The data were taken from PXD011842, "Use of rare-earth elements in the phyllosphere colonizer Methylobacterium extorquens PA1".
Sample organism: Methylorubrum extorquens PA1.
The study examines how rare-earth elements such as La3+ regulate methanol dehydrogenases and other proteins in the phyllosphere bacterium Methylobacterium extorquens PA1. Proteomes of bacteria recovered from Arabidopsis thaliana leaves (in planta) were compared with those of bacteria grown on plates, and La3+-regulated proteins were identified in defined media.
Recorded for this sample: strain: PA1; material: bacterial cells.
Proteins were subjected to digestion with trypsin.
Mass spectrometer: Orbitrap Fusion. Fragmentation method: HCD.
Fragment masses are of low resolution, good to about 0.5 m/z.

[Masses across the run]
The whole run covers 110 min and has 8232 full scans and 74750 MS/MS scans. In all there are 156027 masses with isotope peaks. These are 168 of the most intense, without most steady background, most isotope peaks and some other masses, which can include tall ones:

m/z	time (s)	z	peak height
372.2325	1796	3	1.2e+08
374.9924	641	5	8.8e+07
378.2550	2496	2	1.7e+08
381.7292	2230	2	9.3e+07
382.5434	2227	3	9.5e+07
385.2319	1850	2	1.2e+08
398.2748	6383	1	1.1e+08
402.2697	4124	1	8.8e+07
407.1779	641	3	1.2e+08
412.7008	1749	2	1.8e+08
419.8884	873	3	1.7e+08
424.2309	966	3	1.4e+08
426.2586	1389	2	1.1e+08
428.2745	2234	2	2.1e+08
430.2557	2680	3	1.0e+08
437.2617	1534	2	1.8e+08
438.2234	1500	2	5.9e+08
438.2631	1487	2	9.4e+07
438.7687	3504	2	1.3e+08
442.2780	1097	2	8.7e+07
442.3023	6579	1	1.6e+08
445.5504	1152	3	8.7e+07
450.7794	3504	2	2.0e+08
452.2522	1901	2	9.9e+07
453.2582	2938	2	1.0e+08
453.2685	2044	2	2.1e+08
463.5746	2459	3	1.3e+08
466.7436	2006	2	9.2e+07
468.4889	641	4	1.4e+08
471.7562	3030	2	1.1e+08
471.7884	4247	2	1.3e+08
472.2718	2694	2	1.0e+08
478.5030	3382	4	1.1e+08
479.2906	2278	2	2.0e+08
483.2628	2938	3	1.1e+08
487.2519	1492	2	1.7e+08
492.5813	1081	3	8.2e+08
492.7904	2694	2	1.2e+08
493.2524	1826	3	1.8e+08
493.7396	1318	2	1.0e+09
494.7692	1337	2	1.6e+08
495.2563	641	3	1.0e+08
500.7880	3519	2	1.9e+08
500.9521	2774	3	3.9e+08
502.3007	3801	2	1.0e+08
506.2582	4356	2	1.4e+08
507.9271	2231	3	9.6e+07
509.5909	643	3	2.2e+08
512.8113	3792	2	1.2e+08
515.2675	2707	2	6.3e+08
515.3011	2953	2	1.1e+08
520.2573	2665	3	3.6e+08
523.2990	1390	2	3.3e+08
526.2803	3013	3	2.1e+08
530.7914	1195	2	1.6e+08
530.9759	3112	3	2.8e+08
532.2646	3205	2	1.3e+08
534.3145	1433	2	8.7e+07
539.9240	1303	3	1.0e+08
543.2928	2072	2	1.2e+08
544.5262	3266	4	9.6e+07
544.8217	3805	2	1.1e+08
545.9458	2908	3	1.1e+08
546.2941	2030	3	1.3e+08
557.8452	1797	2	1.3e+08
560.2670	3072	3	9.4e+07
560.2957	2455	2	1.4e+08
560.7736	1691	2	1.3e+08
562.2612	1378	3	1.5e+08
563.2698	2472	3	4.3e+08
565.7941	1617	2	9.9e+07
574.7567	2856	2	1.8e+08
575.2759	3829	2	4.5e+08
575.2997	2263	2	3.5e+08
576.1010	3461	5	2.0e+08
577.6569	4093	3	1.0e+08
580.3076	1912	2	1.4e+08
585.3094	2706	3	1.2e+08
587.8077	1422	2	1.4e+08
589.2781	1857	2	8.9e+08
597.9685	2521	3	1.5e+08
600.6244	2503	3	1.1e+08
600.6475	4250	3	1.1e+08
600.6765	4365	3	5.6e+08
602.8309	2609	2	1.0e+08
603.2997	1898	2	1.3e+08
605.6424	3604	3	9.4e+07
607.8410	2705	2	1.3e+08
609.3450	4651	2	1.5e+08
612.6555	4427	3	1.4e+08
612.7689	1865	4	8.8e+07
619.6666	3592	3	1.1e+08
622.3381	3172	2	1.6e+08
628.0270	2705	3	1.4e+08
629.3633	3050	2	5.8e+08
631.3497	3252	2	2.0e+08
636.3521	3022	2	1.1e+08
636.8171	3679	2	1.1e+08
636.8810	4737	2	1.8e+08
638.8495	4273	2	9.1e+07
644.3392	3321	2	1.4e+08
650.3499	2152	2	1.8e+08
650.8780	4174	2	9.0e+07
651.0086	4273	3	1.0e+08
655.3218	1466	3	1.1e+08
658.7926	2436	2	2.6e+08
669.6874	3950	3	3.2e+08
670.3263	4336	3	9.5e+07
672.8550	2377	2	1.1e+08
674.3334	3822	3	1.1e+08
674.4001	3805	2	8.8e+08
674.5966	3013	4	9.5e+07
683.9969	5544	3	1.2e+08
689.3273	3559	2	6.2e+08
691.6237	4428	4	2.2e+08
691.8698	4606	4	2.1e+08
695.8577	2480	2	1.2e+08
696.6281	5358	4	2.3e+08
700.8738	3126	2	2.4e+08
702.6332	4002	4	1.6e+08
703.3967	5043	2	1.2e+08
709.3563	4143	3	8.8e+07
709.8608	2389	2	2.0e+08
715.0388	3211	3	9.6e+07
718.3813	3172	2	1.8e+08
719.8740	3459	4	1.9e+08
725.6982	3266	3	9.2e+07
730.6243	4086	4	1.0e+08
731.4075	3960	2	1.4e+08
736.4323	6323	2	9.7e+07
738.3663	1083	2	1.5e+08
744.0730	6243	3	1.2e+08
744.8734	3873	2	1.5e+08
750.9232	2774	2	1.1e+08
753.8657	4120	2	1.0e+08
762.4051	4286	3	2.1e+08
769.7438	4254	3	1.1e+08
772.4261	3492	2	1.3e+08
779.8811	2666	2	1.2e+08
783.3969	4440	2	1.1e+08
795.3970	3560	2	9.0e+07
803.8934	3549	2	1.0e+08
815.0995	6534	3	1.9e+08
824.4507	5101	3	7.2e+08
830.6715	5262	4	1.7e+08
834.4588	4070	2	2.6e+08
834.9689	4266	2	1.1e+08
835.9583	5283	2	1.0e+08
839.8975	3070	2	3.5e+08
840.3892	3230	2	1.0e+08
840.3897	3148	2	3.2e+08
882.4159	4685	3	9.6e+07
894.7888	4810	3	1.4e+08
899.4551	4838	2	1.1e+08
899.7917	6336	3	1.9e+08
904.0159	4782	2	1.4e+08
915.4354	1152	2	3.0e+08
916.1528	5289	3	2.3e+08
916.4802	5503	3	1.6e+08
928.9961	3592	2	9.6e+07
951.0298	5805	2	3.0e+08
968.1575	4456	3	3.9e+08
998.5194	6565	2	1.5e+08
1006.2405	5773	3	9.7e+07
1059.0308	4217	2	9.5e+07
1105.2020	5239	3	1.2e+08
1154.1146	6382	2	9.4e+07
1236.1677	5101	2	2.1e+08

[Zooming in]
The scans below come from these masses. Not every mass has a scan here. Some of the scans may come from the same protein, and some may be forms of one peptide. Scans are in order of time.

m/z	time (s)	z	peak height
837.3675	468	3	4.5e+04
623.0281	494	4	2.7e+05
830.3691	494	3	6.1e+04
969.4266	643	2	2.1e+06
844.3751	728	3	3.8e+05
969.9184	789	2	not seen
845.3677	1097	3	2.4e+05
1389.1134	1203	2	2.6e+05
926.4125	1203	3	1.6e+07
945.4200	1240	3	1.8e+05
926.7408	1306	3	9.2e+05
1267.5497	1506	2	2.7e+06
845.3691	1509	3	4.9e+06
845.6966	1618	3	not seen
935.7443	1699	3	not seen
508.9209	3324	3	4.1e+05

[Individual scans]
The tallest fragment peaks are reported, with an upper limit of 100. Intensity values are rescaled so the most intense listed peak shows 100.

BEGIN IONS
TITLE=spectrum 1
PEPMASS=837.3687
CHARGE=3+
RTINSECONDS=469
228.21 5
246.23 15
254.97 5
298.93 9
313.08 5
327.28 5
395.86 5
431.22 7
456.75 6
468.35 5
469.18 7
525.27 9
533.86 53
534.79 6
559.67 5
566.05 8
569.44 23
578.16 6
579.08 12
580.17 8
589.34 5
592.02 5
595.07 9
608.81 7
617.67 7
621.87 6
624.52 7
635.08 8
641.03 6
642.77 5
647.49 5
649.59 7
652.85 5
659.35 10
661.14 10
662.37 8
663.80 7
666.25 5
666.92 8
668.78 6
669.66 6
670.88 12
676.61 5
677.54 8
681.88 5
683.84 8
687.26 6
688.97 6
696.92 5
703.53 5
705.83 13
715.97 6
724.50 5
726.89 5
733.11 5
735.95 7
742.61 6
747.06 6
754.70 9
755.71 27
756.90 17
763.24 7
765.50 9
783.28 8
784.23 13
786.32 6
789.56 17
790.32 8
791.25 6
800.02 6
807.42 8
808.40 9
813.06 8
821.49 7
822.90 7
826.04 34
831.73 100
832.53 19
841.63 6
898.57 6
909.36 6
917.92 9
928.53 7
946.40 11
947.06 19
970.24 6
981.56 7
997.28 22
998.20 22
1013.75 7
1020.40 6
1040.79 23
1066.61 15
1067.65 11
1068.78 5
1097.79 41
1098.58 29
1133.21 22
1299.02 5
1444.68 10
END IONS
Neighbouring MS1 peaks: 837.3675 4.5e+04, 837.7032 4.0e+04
Peak assignments: y(2) or b(3) 246.23, b(5) 431.22, y(11)++ 533.86, y(5) 569.44, y(14)++ 649.59, b(8)-NH3 659.35, y(25)+++ or b(26)+++ 755.71, y(26)+++ 789.56, b(19)++ 800.02, y(27)+++ 808.40, precursor-H2O+++ 831.73, y(8) 841.63, y(20)++ 917.92, y(21)++ 946.40, y(22)++ 997.28, y(23)++ 1040.79, y(11) 1066.61, y(11) M+1 1067.65, y(24)++ 1097.79, y(25)++ or b(26)++ 1133.21, b(17) 1444.68
Suggested sequence: SGTANSTGANDAGSGSSPGASGKGHEAR plus a sodium ion in place of a proton (+21.982 Da), site not determined
Chance of being right: 90%

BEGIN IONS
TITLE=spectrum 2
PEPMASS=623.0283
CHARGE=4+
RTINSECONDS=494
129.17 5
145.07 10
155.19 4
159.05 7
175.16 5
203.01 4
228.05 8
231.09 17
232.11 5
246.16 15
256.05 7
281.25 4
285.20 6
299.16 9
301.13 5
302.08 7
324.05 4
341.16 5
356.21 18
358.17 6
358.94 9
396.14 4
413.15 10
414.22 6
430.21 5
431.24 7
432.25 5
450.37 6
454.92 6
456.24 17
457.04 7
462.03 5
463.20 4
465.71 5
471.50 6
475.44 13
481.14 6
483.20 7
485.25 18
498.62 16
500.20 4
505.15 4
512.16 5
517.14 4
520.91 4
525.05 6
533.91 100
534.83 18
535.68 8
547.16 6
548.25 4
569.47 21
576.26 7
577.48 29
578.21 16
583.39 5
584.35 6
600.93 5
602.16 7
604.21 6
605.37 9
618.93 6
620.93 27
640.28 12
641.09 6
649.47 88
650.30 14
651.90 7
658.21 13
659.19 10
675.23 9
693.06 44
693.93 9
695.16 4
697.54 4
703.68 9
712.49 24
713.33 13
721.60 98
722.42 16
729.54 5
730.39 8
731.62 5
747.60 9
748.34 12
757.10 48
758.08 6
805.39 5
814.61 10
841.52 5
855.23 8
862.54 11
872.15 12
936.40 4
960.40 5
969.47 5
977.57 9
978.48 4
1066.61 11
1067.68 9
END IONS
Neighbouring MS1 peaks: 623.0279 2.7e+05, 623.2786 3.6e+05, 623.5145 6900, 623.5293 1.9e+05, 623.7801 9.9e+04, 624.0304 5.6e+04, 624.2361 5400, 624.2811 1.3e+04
Relative to scan 1, the neutral mass is about 21.00 Da lighter. Recurring here: that scan's b(5), y(5), y(8), y(11), y(11)++ and y(14)++.
Peak assignments: b(2) 145.07, y(1) 175.16, y(2) or b(3) 246.16, b(4)-H2O 299.16, b(5)-H2O 413.15, b(5) 431.24, y(10)++ 485.25, y(4) 512.16, y(11)++ 533.91, y(5) 569.47, y(12)++ 577.48, y(20)+++ 605.37, y(13)++ 620.93, y(14)++ 649.47, y(22)+++ or b(8)-H2O 658.21, y(15)++ 693.06, y(6) 697.54, b(17)++ or y(16)-H2O++ 712.49, y(16)++ 721.60, y(17)++ 757.10, y(18)++ 814.61, y(8) 841.52, b(10) 862.54, y(19)++ 872.15, y(10) 969.47, b(11) or y(22)-H2O++ 977.57, y(11) 1066.61, y(11) M+1 1067.68
Suggested sequence: SGTANSTGAN[+0.9840]DAGSGSSPGASGKGHEAR
Chance of being right: 75%
Runners-up: SGTAN[+0.9840]STGANDAGSGSSPGASGKGHEAR (10%)

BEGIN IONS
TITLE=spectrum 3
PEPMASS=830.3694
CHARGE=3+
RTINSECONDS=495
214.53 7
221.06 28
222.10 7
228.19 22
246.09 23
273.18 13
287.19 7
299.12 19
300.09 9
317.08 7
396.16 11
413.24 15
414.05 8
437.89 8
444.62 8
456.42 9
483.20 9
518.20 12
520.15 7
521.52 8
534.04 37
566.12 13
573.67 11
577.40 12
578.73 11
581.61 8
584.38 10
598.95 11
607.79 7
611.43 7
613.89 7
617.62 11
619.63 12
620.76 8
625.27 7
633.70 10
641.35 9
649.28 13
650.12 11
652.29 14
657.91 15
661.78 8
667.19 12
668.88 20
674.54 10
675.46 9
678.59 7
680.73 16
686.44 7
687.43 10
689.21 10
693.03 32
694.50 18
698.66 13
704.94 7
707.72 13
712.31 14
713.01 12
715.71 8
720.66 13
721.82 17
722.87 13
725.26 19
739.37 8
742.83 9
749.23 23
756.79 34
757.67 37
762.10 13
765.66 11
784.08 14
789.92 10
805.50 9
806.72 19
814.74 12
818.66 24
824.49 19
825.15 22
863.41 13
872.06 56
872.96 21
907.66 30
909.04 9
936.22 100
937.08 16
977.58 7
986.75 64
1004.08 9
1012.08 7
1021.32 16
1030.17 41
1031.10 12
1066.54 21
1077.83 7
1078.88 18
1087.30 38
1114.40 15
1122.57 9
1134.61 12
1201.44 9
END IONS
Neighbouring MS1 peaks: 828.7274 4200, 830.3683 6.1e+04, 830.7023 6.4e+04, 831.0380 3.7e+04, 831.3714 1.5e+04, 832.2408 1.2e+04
Against scan 1, the neutral mass is about 21.00 Da lighter. Recurring here: scan 1's y(11), y(11)++ and y(14)++. Shifted by that mass, divided by the ion's charge: scan 1's y(20)++ to 907.66, y(21)++ to 936.22, y(22)++ to 986.75, y(23)++ to 1030.17, y(24)++ to 1087.30.
Peak assignments: y(2)-H2O or b(3)-H2O 228.19, y(2) or b(3) 246.09, b(4)-H2O 299.12, b(4) 317.08, b(5)-H2O 413.24, b(6) 518.20, y(11)++ 534.04, y(12)++ 577.40, b(15)++ 625.27, y(14)++ 649.28, b(16)++ 668.88, y(15)++ 693.03, b(17)++ or y(16)-H2O++ 712.31, y(17)++ 756.79, y(18)++ 814.74, b(20)++ 825.15, y(19)++ 872.06, y(20)++ 907.66, y(21)++ 936.22, y(22)++ 986.75, y(23)++ 1030.17, y(11) 1066.54, y(24)++ 1087.30, b(26)++ or y(25)++ 1122.57, y(27)++ 1201.44
Suggested sequence: SGTANSTGAN[+0.9840]DAGSGSSPGASGKGHEAR
Chance of being right: 90%

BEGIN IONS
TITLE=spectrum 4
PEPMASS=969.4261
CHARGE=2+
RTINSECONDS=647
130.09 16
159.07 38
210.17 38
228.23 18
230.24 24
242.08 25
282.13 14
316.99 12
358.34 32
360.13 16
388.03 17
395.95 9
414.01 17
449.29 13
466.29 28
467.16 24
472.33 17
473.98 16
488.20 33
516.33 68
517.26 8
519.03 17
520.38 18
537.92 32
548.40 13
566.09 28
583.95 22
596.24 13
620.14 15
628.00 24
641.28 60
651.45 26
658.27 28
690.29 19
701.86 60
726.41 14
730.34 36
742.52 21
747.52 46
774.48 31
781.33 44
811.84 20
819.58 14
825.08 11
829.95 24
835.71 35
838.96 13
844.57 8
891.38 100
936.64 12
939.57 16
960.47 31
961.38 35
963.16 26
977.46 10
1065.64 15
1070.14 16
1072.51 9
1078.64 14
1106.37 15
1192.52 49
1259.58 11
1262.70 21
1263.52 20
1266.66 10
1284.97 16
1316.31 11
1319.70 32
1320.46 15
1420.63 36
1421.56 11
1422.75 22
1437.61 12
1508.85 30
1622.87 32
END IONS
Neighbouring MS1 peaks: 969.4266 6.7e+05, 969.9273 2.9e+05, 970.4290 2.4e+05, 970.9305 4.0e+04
Peak assignments: y(1)-NH3 130.09, b(3)-H2O 228.23, b(4) 316.99, y(6) 516.33, y(6) M+1 517.26, y(14)++ 596.24, b(8)-H2O 658.27, y(8) 690.29, b(9)-NH3 730.34, y(9) or b(9) 747.52, b(10)-NH3 844.57, y(11) 891.38, precursor-H2O++ 960.47, precursor-NH3++ 961.38, y(15) 1262.70, y(15) M+1 1263.52, y(16) 1319.70, y(17) 1420.63, y(17) M+1 1421.56, b(17) 1422.75
Suggested sequence: SGTANSTGANDAGSGSSPGASGK
Chance of being right: 90%

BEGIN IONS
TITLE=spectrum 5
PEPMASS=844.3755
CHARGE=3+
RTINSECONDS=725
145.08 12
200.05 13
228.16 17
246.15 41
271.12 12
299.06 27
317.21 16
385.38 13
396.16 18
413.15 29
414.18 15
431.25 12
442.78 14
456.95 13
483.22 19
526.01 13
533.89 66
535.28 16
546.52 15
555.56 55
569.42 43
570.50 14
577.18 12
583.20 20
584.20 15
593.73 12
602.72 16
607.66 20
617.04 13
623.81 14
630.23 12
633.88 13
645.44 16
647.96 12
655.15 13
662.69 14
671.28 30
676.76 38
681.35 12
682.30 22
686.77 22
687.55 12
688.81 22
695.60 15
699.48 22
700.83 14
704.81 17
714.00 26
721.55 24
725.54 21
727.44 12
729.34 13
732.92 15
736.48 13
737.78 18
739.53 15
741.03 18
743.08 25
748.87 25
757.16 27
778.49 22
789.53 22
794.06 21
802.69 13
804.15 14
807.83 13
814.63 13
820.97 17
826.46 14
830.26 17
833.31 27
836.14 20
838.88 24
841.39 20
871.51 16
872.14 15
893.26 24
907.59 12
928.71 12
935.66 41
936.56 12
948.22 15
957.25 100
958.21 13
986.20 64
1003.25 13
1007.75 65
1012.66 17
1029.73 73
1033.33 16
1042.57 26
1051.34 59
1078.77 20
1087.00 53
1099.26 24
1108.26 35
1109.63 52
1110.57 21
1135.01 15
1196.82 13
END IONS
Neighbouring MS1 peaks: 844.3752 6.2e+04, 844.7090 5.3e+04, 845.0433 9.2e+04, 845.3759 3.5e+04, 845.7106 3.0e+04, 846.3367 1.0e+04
Peak assignments: b(2) 145.08, b(3)-H2O or y(2)-H2O 228.16, y(2) or b(3) 246.15, b(4) 317.21, b(5) 431.25, y(11)++ 555.56, y(5) 569.42, y(5) M+1 570.50, b(9)-H2O 729.34, y(16)++ 743.08, y(17)++ 778.49, y(18)++ 836.14, y(19)++ 893.26, y(20)++ 928.71, y(21)++ 957.25, y(22)++ 1007.75, y(10) 1012.66, y(23)++ 1051.34, y(24)++ 1108.26, y(11) 1109.63, y(11) M+1 1110.57, y(12) 1196.82
Suggested sequence: SGTANSTGANDAGSGSSPGASGK[+43.0058]GHEAR
Chance of being right: 35%

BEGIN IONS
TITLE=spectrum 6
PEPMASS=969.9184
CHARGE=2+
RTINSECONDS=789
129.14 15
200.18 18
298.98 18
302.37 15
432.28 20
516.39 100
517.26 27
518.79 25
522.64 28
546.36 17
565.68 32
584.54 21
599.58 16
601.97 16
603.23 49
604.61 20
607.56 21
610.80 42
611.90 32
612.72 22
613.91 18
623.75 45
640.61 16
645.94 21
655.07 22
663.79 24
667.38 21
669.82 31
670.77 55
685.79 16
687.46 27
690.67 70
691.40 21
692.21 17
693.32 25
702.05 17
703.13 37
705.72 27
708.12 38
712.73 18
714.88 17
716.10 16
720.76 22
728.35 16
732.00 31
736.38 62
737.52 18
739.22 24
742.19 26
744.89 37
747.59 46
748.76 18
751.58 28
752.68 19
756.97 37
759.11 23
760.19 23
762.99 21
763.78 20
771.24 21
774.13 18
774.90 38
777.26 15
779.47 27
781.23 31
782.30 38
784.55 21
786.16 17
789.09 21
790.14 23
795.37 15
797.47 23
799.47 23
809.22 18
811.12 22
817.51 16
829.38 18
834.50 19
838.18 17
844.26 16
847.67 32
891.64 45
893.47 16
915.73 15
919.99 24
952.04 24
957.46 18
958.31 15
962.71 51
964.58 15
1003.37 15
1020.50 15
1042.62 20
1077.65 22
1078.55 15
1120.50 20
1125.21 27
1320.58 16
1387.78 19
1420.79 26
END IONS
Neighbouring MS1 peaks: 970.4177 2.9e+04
Against scan 4, this peptide measures about 0.98 Da heavier. Shared peaks include scan 4's y(6), y(8), y(11) and y(17).
Peak assignments: b(5) 432.28, y(6) 516.39, y(6) M+1 517.26, y(7) or b(7)-NH3 603.23, y(8) 690.67, y(9) 747.59, y(9) M+1 748.76, y(10)-NH3 817.51, y(10) 834.50, y(20)++ 847.67, y(11) 891.64, y(12) 962.71, y(13) 1077.65, y(13) M+1 1078.55, y(17) 1420.79
Suggested sequence: SGTAN[+0.9840]STGANDAGSGSSPGASGK
Chance of being right: 85%
Runners-up: SGTANSTGAN[+0.9840]DAGSGSSPGASGK (10%)

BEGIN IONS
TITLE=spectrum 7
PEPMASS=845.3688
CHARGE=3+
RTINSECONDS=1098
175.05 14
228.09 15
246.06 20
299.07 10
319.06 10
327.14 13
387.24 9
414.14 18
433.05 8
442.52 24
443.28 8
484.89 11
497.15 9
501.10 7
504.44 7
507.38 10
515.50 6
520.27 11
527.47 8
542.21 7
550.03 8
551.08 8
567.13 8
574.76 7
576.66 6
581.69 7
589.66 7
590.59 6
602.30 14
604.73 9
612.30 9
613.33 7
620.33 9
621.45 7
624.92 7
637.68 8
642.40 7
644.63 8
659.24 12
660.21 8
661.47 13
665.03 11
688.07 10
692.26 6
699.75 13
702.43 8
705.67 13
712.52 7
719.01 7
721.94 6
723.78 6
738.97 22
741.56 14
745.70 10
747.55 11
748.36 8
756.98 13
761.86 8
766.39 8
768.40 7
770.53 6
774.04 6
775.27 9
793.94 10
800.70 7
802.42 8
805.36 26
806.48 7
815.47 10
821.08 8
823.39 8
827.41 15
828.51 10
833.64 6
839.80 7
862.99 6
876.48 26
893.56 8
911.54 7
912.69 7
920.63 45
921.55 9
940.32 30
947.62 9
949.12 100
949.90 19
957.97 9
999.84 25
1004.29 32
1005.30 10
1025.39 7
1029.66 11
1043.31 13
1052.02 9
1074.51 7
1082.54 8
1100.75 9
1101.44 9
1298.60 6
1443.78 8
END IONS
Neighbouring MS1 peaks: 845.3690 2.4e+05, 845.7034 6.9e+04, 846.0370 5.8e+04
Peak assignments: b(3)-H2O 228.09, b(3) 246.06, b(4)-H2O 299.07, y(3) 319.06, b(5)-H2O 414.14, b(6)-H2O 501.10, y(5) 507.38, b(7)-H2O 602.30, b(7) 620.33, b(8)-H2O or y(16)++ 659.24, y(7) 661.47, b(16)-H2O++ 665.03, y(17)++ 702.43, b(18)-H2O++ 756.98, y(9) 805.36, y(9) M+1 806.48, b(20)-H2O++ 821.08, y(10) 876.48, y(22)-H2O++ 920.63, y(11) 947.62, y(23)-H2O++ 949.12, y(23)++ 957.97, y(12) 1004.29, y(12) M+1 1005.30, y(25)++ 1052.02, b(12) 1074.51, y(13) 1101.44, y(16)-H2O 1298.60
Suggested sequence: SGTADSTGPNDAGSGASPGAAGSGPTSGDK
Chance of being right: 99%

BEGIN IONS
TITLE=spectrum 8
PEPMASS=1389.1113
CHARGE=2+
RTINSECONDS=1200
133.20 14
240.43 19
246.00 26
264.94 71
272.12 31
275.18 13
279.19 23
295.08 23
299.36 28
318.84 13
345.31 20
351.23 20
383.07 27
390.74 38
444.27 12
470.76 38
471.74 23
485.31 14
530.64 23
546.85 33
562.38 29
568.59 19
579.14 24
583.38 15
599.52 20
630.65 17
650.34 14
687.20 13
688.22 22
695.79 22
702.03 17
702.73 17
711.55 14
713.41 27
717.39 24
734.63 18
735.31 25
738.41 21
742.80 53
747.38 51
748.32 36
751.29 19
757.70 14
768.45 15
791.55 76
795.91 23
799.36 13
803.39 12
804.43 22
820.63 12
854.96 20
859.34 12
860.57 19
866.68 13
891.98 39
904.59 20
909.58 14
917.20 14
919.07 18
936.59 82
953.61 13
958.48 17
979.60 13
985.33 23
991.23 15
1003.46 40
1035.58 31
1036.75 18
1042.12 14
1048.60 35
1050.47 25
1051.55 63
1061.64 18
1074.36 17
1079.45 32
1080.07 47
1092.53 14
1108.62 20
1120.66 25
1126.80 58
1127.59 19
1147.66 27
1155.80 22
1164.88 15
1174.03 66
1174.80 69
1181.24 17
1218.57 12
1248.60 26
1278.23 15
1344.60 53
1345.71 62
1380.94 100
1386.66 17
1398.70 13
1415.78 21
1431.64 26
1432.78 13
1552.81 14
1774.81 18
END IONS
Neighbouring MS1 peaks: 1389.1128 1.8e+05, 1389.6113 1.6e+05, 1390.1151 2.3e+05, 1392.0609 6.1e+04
Against scan 7, this peptide measures about 243.12 Da heavier. The peaks in common include that scan's b(12). Moved by the same mass, divided by the ion's charge: that scan's y(3) to 562.38 (y(5) here), y(7) to 904.59 (y(9) here), y(9) to 1048.60 (y(11) here), y(13) to 1344.60 (y(15) here), y(23)++ to 1079.45 (y(25)++ here).
Peak assignments: y(5) 562.38, y(9) 904.59, b(11) 1003.46, y(11) 1048.60, b(12) 1074.36, y(25)++ 1079.45, b(14) 1218.57, y(15) 1344.60, y(31)++ 1345.71, y(16) 1431.64, y(16) M+1 1432.78, y(21) 1774.81
Suggested sequence: SGTADSTGPNDAGSGASPGAAGSGPTSGDKSR
Chance of being right: 90%

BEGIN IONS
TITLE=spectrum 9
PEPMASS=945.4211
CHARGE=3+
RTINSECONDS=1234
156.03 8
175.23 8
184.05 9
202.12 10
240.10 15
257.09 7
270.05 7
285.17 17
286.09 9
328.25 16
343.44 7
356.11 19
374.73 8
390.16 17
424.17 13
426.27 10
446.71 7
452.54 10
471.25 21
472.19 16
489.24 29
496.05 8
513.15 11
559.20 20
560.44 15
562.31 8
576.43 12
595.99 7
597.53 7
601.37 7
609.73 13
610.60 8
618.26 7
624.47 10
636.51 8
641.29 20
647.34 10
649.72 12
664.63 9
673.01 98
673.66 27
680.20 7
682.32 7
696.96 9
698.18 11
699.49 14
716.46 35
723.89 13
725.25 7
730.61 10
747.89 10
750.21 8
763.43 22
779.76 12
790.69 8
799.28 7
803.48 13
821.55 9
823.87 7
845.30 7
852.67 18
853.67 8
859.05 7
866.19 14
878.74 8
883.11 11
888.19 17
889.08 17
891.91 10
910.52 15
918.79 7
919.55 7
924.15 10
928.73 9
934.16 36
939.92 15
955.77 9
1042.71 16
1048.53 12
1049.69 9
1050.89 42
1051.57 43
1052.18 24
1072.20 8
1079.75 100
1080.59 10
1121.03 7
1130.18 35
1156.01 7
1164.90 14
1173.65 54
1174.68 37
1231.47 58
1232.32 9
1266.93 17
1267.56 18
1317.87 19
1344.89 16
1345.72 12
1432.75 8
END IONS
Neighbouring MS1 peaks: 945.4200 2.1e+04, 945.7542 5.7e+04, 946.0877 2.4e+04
Relative to scan 8, this peptide measures about 57.03 Da heavier. Recurring here: that scan's y(5), y(11) and y(25)++.
Peak assignments: y(1) 175.23, b(2)-H2O 184.05, b(2) 202.12, b(3)-H2O 285.17, b(4)-H2O 356.11, y(3) 390.16, y(8)++ 424.17, b(5)-H2O 471.25, b(5) 489.24, y(5) 562.31, y(13)++ 595.99, y(14)++ 624.47, y(15)++ 673.01, y(16)++ 716.46, y(7) 750.21, y(19)++ 823.87, y(20)++ 852.67, y(21)++ 888.19, y(11) 1048.53, y(11) M+1 1049.69, y(24)++ 1050.89, y(25)++ 1079.75, y(26)-H2O++ 1121.03, y(26)++ 1130.18, y(27)++ 1173.65, y(28)++ 1231.47, y(29)++ 1266.93
Suggested sequence: [+57.0215]-SGTADSTGPNDAGSGASPGAAGSGPTSGDKSR
Chance of being right: 60%

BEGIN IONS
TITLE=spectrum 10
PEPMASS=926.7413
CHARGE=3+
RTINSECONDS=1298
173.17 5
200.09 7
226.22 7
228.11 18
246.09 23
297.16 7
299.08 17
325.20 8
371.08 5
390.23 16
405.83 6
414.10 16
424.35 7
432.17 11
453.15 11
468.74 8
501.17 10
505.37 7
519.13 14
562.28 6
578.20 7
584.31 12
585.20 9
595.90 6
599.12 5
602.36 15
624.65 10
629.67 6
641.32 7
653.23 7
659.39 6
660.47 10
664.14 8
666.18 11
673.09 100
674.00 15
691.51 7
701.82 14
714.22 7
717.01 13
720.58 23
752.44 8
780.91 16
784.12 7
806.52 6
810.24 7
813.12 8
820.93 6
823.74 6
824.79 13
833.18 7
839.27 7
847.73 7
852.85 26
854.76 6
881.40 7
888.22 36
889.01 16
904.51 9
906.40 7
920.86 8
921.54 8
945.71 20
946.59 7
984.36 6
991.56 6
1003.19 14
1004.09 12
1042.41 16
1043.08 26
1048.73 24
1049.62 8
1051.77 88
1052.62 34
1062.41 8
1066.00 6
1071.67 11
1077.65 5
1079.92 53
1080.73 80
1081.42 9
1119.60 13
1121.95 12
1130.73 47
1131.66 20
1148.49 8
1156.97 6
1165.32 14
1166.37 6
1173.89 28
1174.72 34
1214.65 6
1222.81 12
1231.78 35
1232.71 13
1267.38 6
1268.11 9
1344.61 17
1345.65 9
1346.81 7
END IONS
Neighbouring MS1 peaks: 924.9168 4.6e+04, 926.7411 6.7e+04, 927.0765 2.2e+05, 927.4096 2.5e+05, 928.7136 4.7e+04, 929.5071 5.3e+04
Peak assignments: b(3)-H2O 228.11, b(3) 246.09, b(4)-H2O 299.08, y(6)++ 325.20, y(3) 390.23, b(5)-H2O 414.10, y(8)++ 424.35, b(5) 432.17, b(6)-H2O 501.17, y(4) 505.37, b(6) 519.13, y(5) 562.28, y(13)++ 595.90, y(15)++ 673.09, y(25)+++ 720.58, y(20)++ 852.85, y(21)++ 888.22, y(9) 904.51, precursor-H2O+++ 920.86, y(22)++ 945.71, y(10) 991.56, y(23)++ 1003.19, y(24)-H2O++ 1042.41, y(24)++ 1051.77, y(25)++ 1079.92, y(12) 1119.60, y(26)++ 1130.73, y(27)++ 1173.89, y(28)++ 1231.78, y(15) 1344.61, y(15) M+1 1345.65
Suggested sequence: SGTADSTGPN[+0.9840]DAGSGASPGAAGSGPTSGDKSR
Chance of being right: 30%

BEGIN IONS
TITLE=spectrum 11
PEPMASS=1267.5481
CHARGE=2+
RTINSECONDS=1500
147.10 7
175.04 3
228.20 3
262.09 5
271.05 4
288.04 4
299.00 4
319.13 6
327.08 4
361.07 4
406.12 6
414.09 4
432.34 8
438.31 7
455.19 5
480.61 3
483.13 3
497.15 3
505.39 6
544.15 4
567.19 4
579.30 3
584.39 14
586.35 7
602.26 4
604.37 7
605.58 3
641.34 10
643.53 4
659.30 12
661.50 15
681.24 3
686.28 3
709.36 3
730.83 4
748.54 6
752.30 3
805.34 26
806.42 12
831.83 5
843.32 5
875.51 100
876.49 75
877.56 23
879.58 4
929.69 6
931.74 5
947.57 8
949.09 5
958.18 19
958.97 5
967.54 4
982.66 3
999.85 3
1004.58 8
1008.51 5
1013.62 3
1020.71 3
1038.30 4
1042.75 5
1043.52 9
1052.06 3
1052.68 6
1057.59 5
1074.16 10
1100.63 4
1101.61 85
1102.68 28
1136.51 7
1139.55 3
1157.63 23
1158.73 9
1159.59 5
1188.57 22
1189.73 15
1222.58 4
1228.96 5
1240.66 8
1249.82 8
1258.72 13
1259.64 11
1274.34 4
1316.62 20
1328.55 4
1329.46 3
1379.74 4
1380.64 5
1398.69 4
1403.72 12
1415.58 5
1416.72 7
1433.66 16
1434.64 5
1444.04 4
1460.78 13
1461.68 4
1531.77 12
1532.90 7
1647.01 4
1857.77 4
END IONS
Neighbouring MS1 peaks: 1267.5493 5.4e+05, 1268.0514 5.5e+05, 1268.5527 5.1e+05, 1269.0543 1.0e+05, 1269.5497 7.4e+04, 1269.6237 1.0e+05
The same neutral mass as scan 7, in a different charge state, but 7 min later. Recurring here: scan 7's y(7), y(9), y(10), y(11), y(12), y(13), y(23)++ and y(25)++.
Peak assignments: y(1) 147.10, b(3)-H2O 228.20, y(2) 262.09, y(3) 319.13, y(4) 406.12, b(5) 432.34, y(6)-H2O 586.35, b(7)-H2O 602.26, y(6) 604.37, b(8)-H2O 659.30, y(7) 661.50, y(8) 748.54, y(9) 805.34, y(9) M+1 806.42, y(10) 876.49, y(10) M+1 877.56, y(11) 947.57, y(23)++ 958.18, y(12) 1004.58, y(24)++ 1008.51, y(25)++ 1052.06, b(12)-NH3 1057.59, y(13) 1101.61, y(13) M+1 1102.68, y(14) 1188.57, y(14) M+1 1189.73, precursor-H2O++ 1258.72, y(15) 1259.64, y(16) 1316.62, b(16)-H2O 1328.55, b(16)-H2O M+1 1329.46, y(17) 1403.72, b(17)-H2O 1415.58, b(17)-NH3 1416.72, b(17) 1433.66, b(17) M+1 1434.64, y(18) 1460.78, y(18) M+1 1461.68, y(19) 1531.77, y(19) M+1 1532.90
Suggested sequence: SGTADSTGPNDAGSGASPGAAGSGPTSGDK
Chance of being right: 99%

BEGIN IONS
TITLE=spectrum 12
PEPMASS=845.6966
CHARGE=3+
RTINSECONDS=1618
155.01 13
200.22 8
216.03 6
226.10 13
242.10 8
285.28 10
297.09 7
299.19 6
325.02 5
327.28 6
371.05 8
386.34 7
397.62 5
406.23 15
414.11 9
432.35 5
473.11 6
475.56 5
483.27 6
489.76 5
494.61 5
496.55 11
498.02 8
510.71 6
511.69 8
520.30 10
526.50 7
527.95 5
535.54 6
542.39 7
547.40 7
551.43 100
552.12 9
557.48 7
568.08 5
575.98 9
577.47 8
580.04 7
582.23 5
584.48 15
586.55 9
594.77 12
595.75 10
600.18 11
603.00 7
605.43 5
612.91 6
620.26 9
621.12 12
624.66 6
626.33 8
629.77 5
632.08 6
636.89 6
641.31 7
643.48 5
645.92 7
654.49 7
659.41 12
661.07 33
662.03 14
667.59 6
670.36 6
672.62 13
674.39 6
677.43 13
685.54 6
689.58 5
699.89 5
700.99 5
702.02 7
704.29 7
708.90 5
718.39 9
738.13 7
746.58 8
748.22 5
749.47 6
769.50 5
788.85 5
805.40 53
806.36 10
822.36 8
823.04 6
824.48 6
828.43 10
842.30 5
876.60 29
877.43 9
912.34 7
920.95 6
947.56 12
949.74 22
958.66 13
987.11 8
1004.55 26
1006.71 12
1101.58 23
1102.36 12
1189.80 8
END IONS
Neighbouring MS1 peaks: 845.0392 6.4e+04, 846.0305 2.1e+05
Compared with scan 7, the neutral mass is about 0.98 Da heavier. Shared peaks include that scan's b(7), y(9), y(10), y(11), y(12) and y(13).
Peak assignments: b(4)-H2O 299.19, y(4) 406.23, b(5) 432.35, y(13)++ 551.43, b(7) 620.26, b(16)++ 674.39, b(8) 677.43, y(9) 805.40, y(9) M+1 806.36, y(10) 876.60, y(10) M+1 877.43, y(11) 947.56, y(23)++ 958.66, y(12) 1004.55, y(13) 1101.58
Suggested sequence: SGTADSTGPN[+0.9840]DAGSGASPGAAGSGPTSGDK
Chance of being right: 75%

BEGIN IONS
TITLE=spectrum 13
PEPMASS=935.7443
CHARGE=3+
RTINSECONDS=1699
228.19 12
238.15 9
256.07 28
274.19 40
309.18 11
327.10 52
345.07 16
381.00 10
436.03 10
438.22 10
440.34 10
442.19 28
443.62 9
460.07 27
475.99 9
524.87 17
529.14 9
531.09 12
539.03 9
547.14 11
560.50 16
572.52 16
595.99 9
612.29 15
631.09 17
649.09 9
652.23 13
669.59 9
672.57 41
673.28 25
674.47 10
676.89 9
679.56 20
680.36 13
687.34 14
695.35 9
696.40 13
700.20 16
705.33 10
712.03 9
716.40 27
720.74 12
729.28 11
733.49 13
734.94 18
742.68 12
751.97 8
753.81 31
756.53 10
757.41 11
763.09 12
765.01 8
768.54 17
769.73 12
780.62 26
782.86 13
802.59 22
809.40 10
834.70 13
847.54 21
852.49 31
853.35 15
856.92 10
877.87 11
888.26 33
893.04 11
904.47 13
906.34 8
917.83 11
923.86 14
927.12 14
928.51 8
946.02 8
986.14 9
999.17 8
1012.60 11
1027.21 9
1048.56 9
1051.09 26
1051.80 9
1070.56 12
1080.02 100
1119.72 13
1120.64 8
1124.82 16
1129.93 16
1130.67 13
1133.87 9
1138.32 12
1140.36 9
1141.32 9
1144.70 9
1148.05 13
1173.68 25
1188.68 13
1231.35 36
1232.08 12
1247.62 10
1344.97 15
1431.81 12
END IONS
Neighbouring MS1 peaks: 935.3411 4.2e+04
Against scan 8, the neutral mass is about 28.00 Da heavier. Shared peaks include scan 8's y(9), y(11) and y(16).
Peak assignments: b(3) 274.19, b(4)-H2O 327.10, b(4) 345.07, b(5)-H2O 442.19, b(6) 547.14, b(8)-H2O 687.34, b(8) 705.33, y(16)++ 716.40, y(17)++ 751.97, y(26)+++ 753.81, y(18)++ 780.62, y(8) 847.54, y(20)++ 852.49, y(21)++ 888.26, y(9) 904.47, y(11) 1048.56, y(24)++ 1051.09, y(12) 1119.72, y(12) M+1 1120.64, y(27)++ or y(13)-NH3 1173.68, y(28)++ 1231.35, y(14) 1247.62, y(16) 1431.81
Suggested sequence: [+27.9949]-SGTADSTGPNDAGSGASPGAAGSGPTSGDKSR
Chance of being right: 90%

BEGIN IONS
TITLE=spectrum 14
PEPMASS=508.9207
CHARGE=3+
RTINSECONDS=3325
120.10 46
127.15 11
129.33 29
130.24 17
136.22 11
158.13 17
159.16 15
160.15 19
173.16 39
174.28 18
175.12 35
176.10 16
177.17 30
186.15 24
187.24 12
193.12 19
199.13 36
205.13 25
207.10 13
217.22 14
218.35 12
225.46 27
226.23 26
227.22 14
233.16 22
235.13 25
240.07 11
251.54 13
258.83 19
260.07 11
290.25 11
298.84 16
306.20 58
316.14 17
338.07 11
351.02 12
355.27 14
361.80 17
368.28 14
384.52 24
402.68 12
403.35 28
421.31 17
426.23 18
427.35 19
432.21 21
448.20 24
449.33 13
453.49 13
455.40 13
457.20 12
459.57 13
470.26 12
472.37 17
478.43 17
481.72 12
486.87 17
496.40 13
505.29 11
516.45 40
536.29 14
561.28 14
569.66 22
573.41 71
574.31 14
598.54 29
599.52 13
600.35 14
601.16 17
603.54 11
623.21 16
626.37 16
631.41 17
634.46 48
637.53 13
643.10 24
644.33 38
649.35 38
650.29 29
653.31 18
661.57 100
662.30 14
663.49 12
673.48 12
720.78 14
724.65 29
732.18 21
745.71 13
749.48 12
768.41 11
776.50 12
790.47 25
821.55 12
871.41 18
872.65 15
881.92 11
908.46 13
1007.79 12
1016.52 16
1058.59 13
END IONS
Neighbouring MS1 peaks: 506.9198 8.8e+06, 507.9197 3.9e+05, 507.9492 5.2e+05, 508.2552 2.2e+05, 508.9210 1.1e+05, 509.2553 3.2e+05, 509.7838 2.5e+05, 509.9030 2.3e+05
Peak assignments: y(1) 175.12, a(2) 205.13, b(2) 233.16, y(2) 290.25, y(3) 403.35, y(9)++ 472.37, b(10)++ 505.29, y(4) 516.45, y(5) 573.41, y(5) M+1 574.31, y(11)++ 598.54, y(6) 644.33, b(7) 768.41, y(10) 1058.59
Suggested sequence: MTPHDGELAGLLDR
Chance of being right: 99%

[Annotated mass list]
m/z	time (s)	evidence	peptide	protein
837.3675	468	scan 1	SGTANSTGANDAGSGSSPGASGKGHEAR, carrying a sodium ion in place of a proton (+21.982 Da) at an undetermined site	Lipoprotein (A0A1S1P2C3)
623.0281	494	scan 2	SGTANSTGAN[+0.9840]DAGSGSSPGASGKGHEAR (site uncertain)	Lipoprotein (A0A1S1P2C3)
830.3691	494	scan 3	SGTANSTGAN[+0.9840]DAGSGSSPGASGKGHEAR	Lipoprotein (A0A1S1P2C3)
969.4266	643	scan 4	SGTANSTGANDAGSGSSPGASGK	Lipoprotein (A0A1S1P2C3)
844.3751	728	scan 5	SGTANSTGANDAGSGSSPGASGK[+43.0058]GHEAR (only a guess)	Lipoprotein (A0A1S1P2C3), if the peptide is right
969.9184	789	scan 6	SGTAN[+0.9840]STGANDAGSGSSPGASGK (site uncertain)	Lipoprotein (A0A1S1P2C3)
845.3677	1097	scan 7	SGTADSTGPNDAGSGASPGAAGSGPTSGDK	Lipoprotein (A0A1S1P2C3)
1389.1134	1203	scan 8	SGTADSTGPNDAGSGASPGAAGSGPTSGDKSR	Lipoprotein (A0A1S1P2C3)
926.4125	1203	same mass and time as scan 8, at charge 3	SGTADSTGPNDAGSGASPGAAGSGPTSGDKSR	Lipoprotein (A0A1S1P2C3)
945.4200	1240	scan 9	[+57.0215]-SGTADSTGPNDAGSGASPGAAGSGPTSGDKSR (uncertain)	Lipoprotein (A0A1S1P2C3), if the peptide is right
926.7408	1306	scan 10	SGTADSTGPN[+0.9840]DAGSGASPGAAGSGPTSGDKSR (only a guess)	Lipoprotein (A0A1S1P2C3), if the peptide is right
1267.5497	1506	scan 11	SGTADSTGPNDAGSGASPGAAGSGPTSGDK	Lipoprotein (A0A1S1P2C3)
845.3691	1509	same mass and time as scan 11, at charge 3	SGTADSTGPNDAGSGASPGAAGSGPTSGDK	Lipoprotein (A0A1S1P2C3)
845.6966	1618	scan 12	SGTADSTGPN[+0.9840]DAGSGASPGAAGSGPTSGDK (uncertain)	Lipoprotein (A0A1S1P2C3), if the peptide is right
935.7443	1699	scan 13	[+27.9949]-SGTADSTGPNDAGSGASPGAAGSGPTSGDKSR	Lipoprotein (A0A1S1P2C3)
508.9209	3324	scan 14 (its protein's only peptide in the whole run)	MTPHDGELAGLLDR	RNA polymerase sigma factor (A0A1S1P5B7) (rests on one peptide)

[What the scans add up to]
- Scans 1, 2, 3, 4, 6, 7, 8, 11 and 13: 4 peptides of Lipoprotein (BK022_19485, A0A1S1P2C3, Methylorubrum extorquens). These scans cover residues 32-91 of its 91 residues. Scans 5, 9, 10 and 12 may belong here too.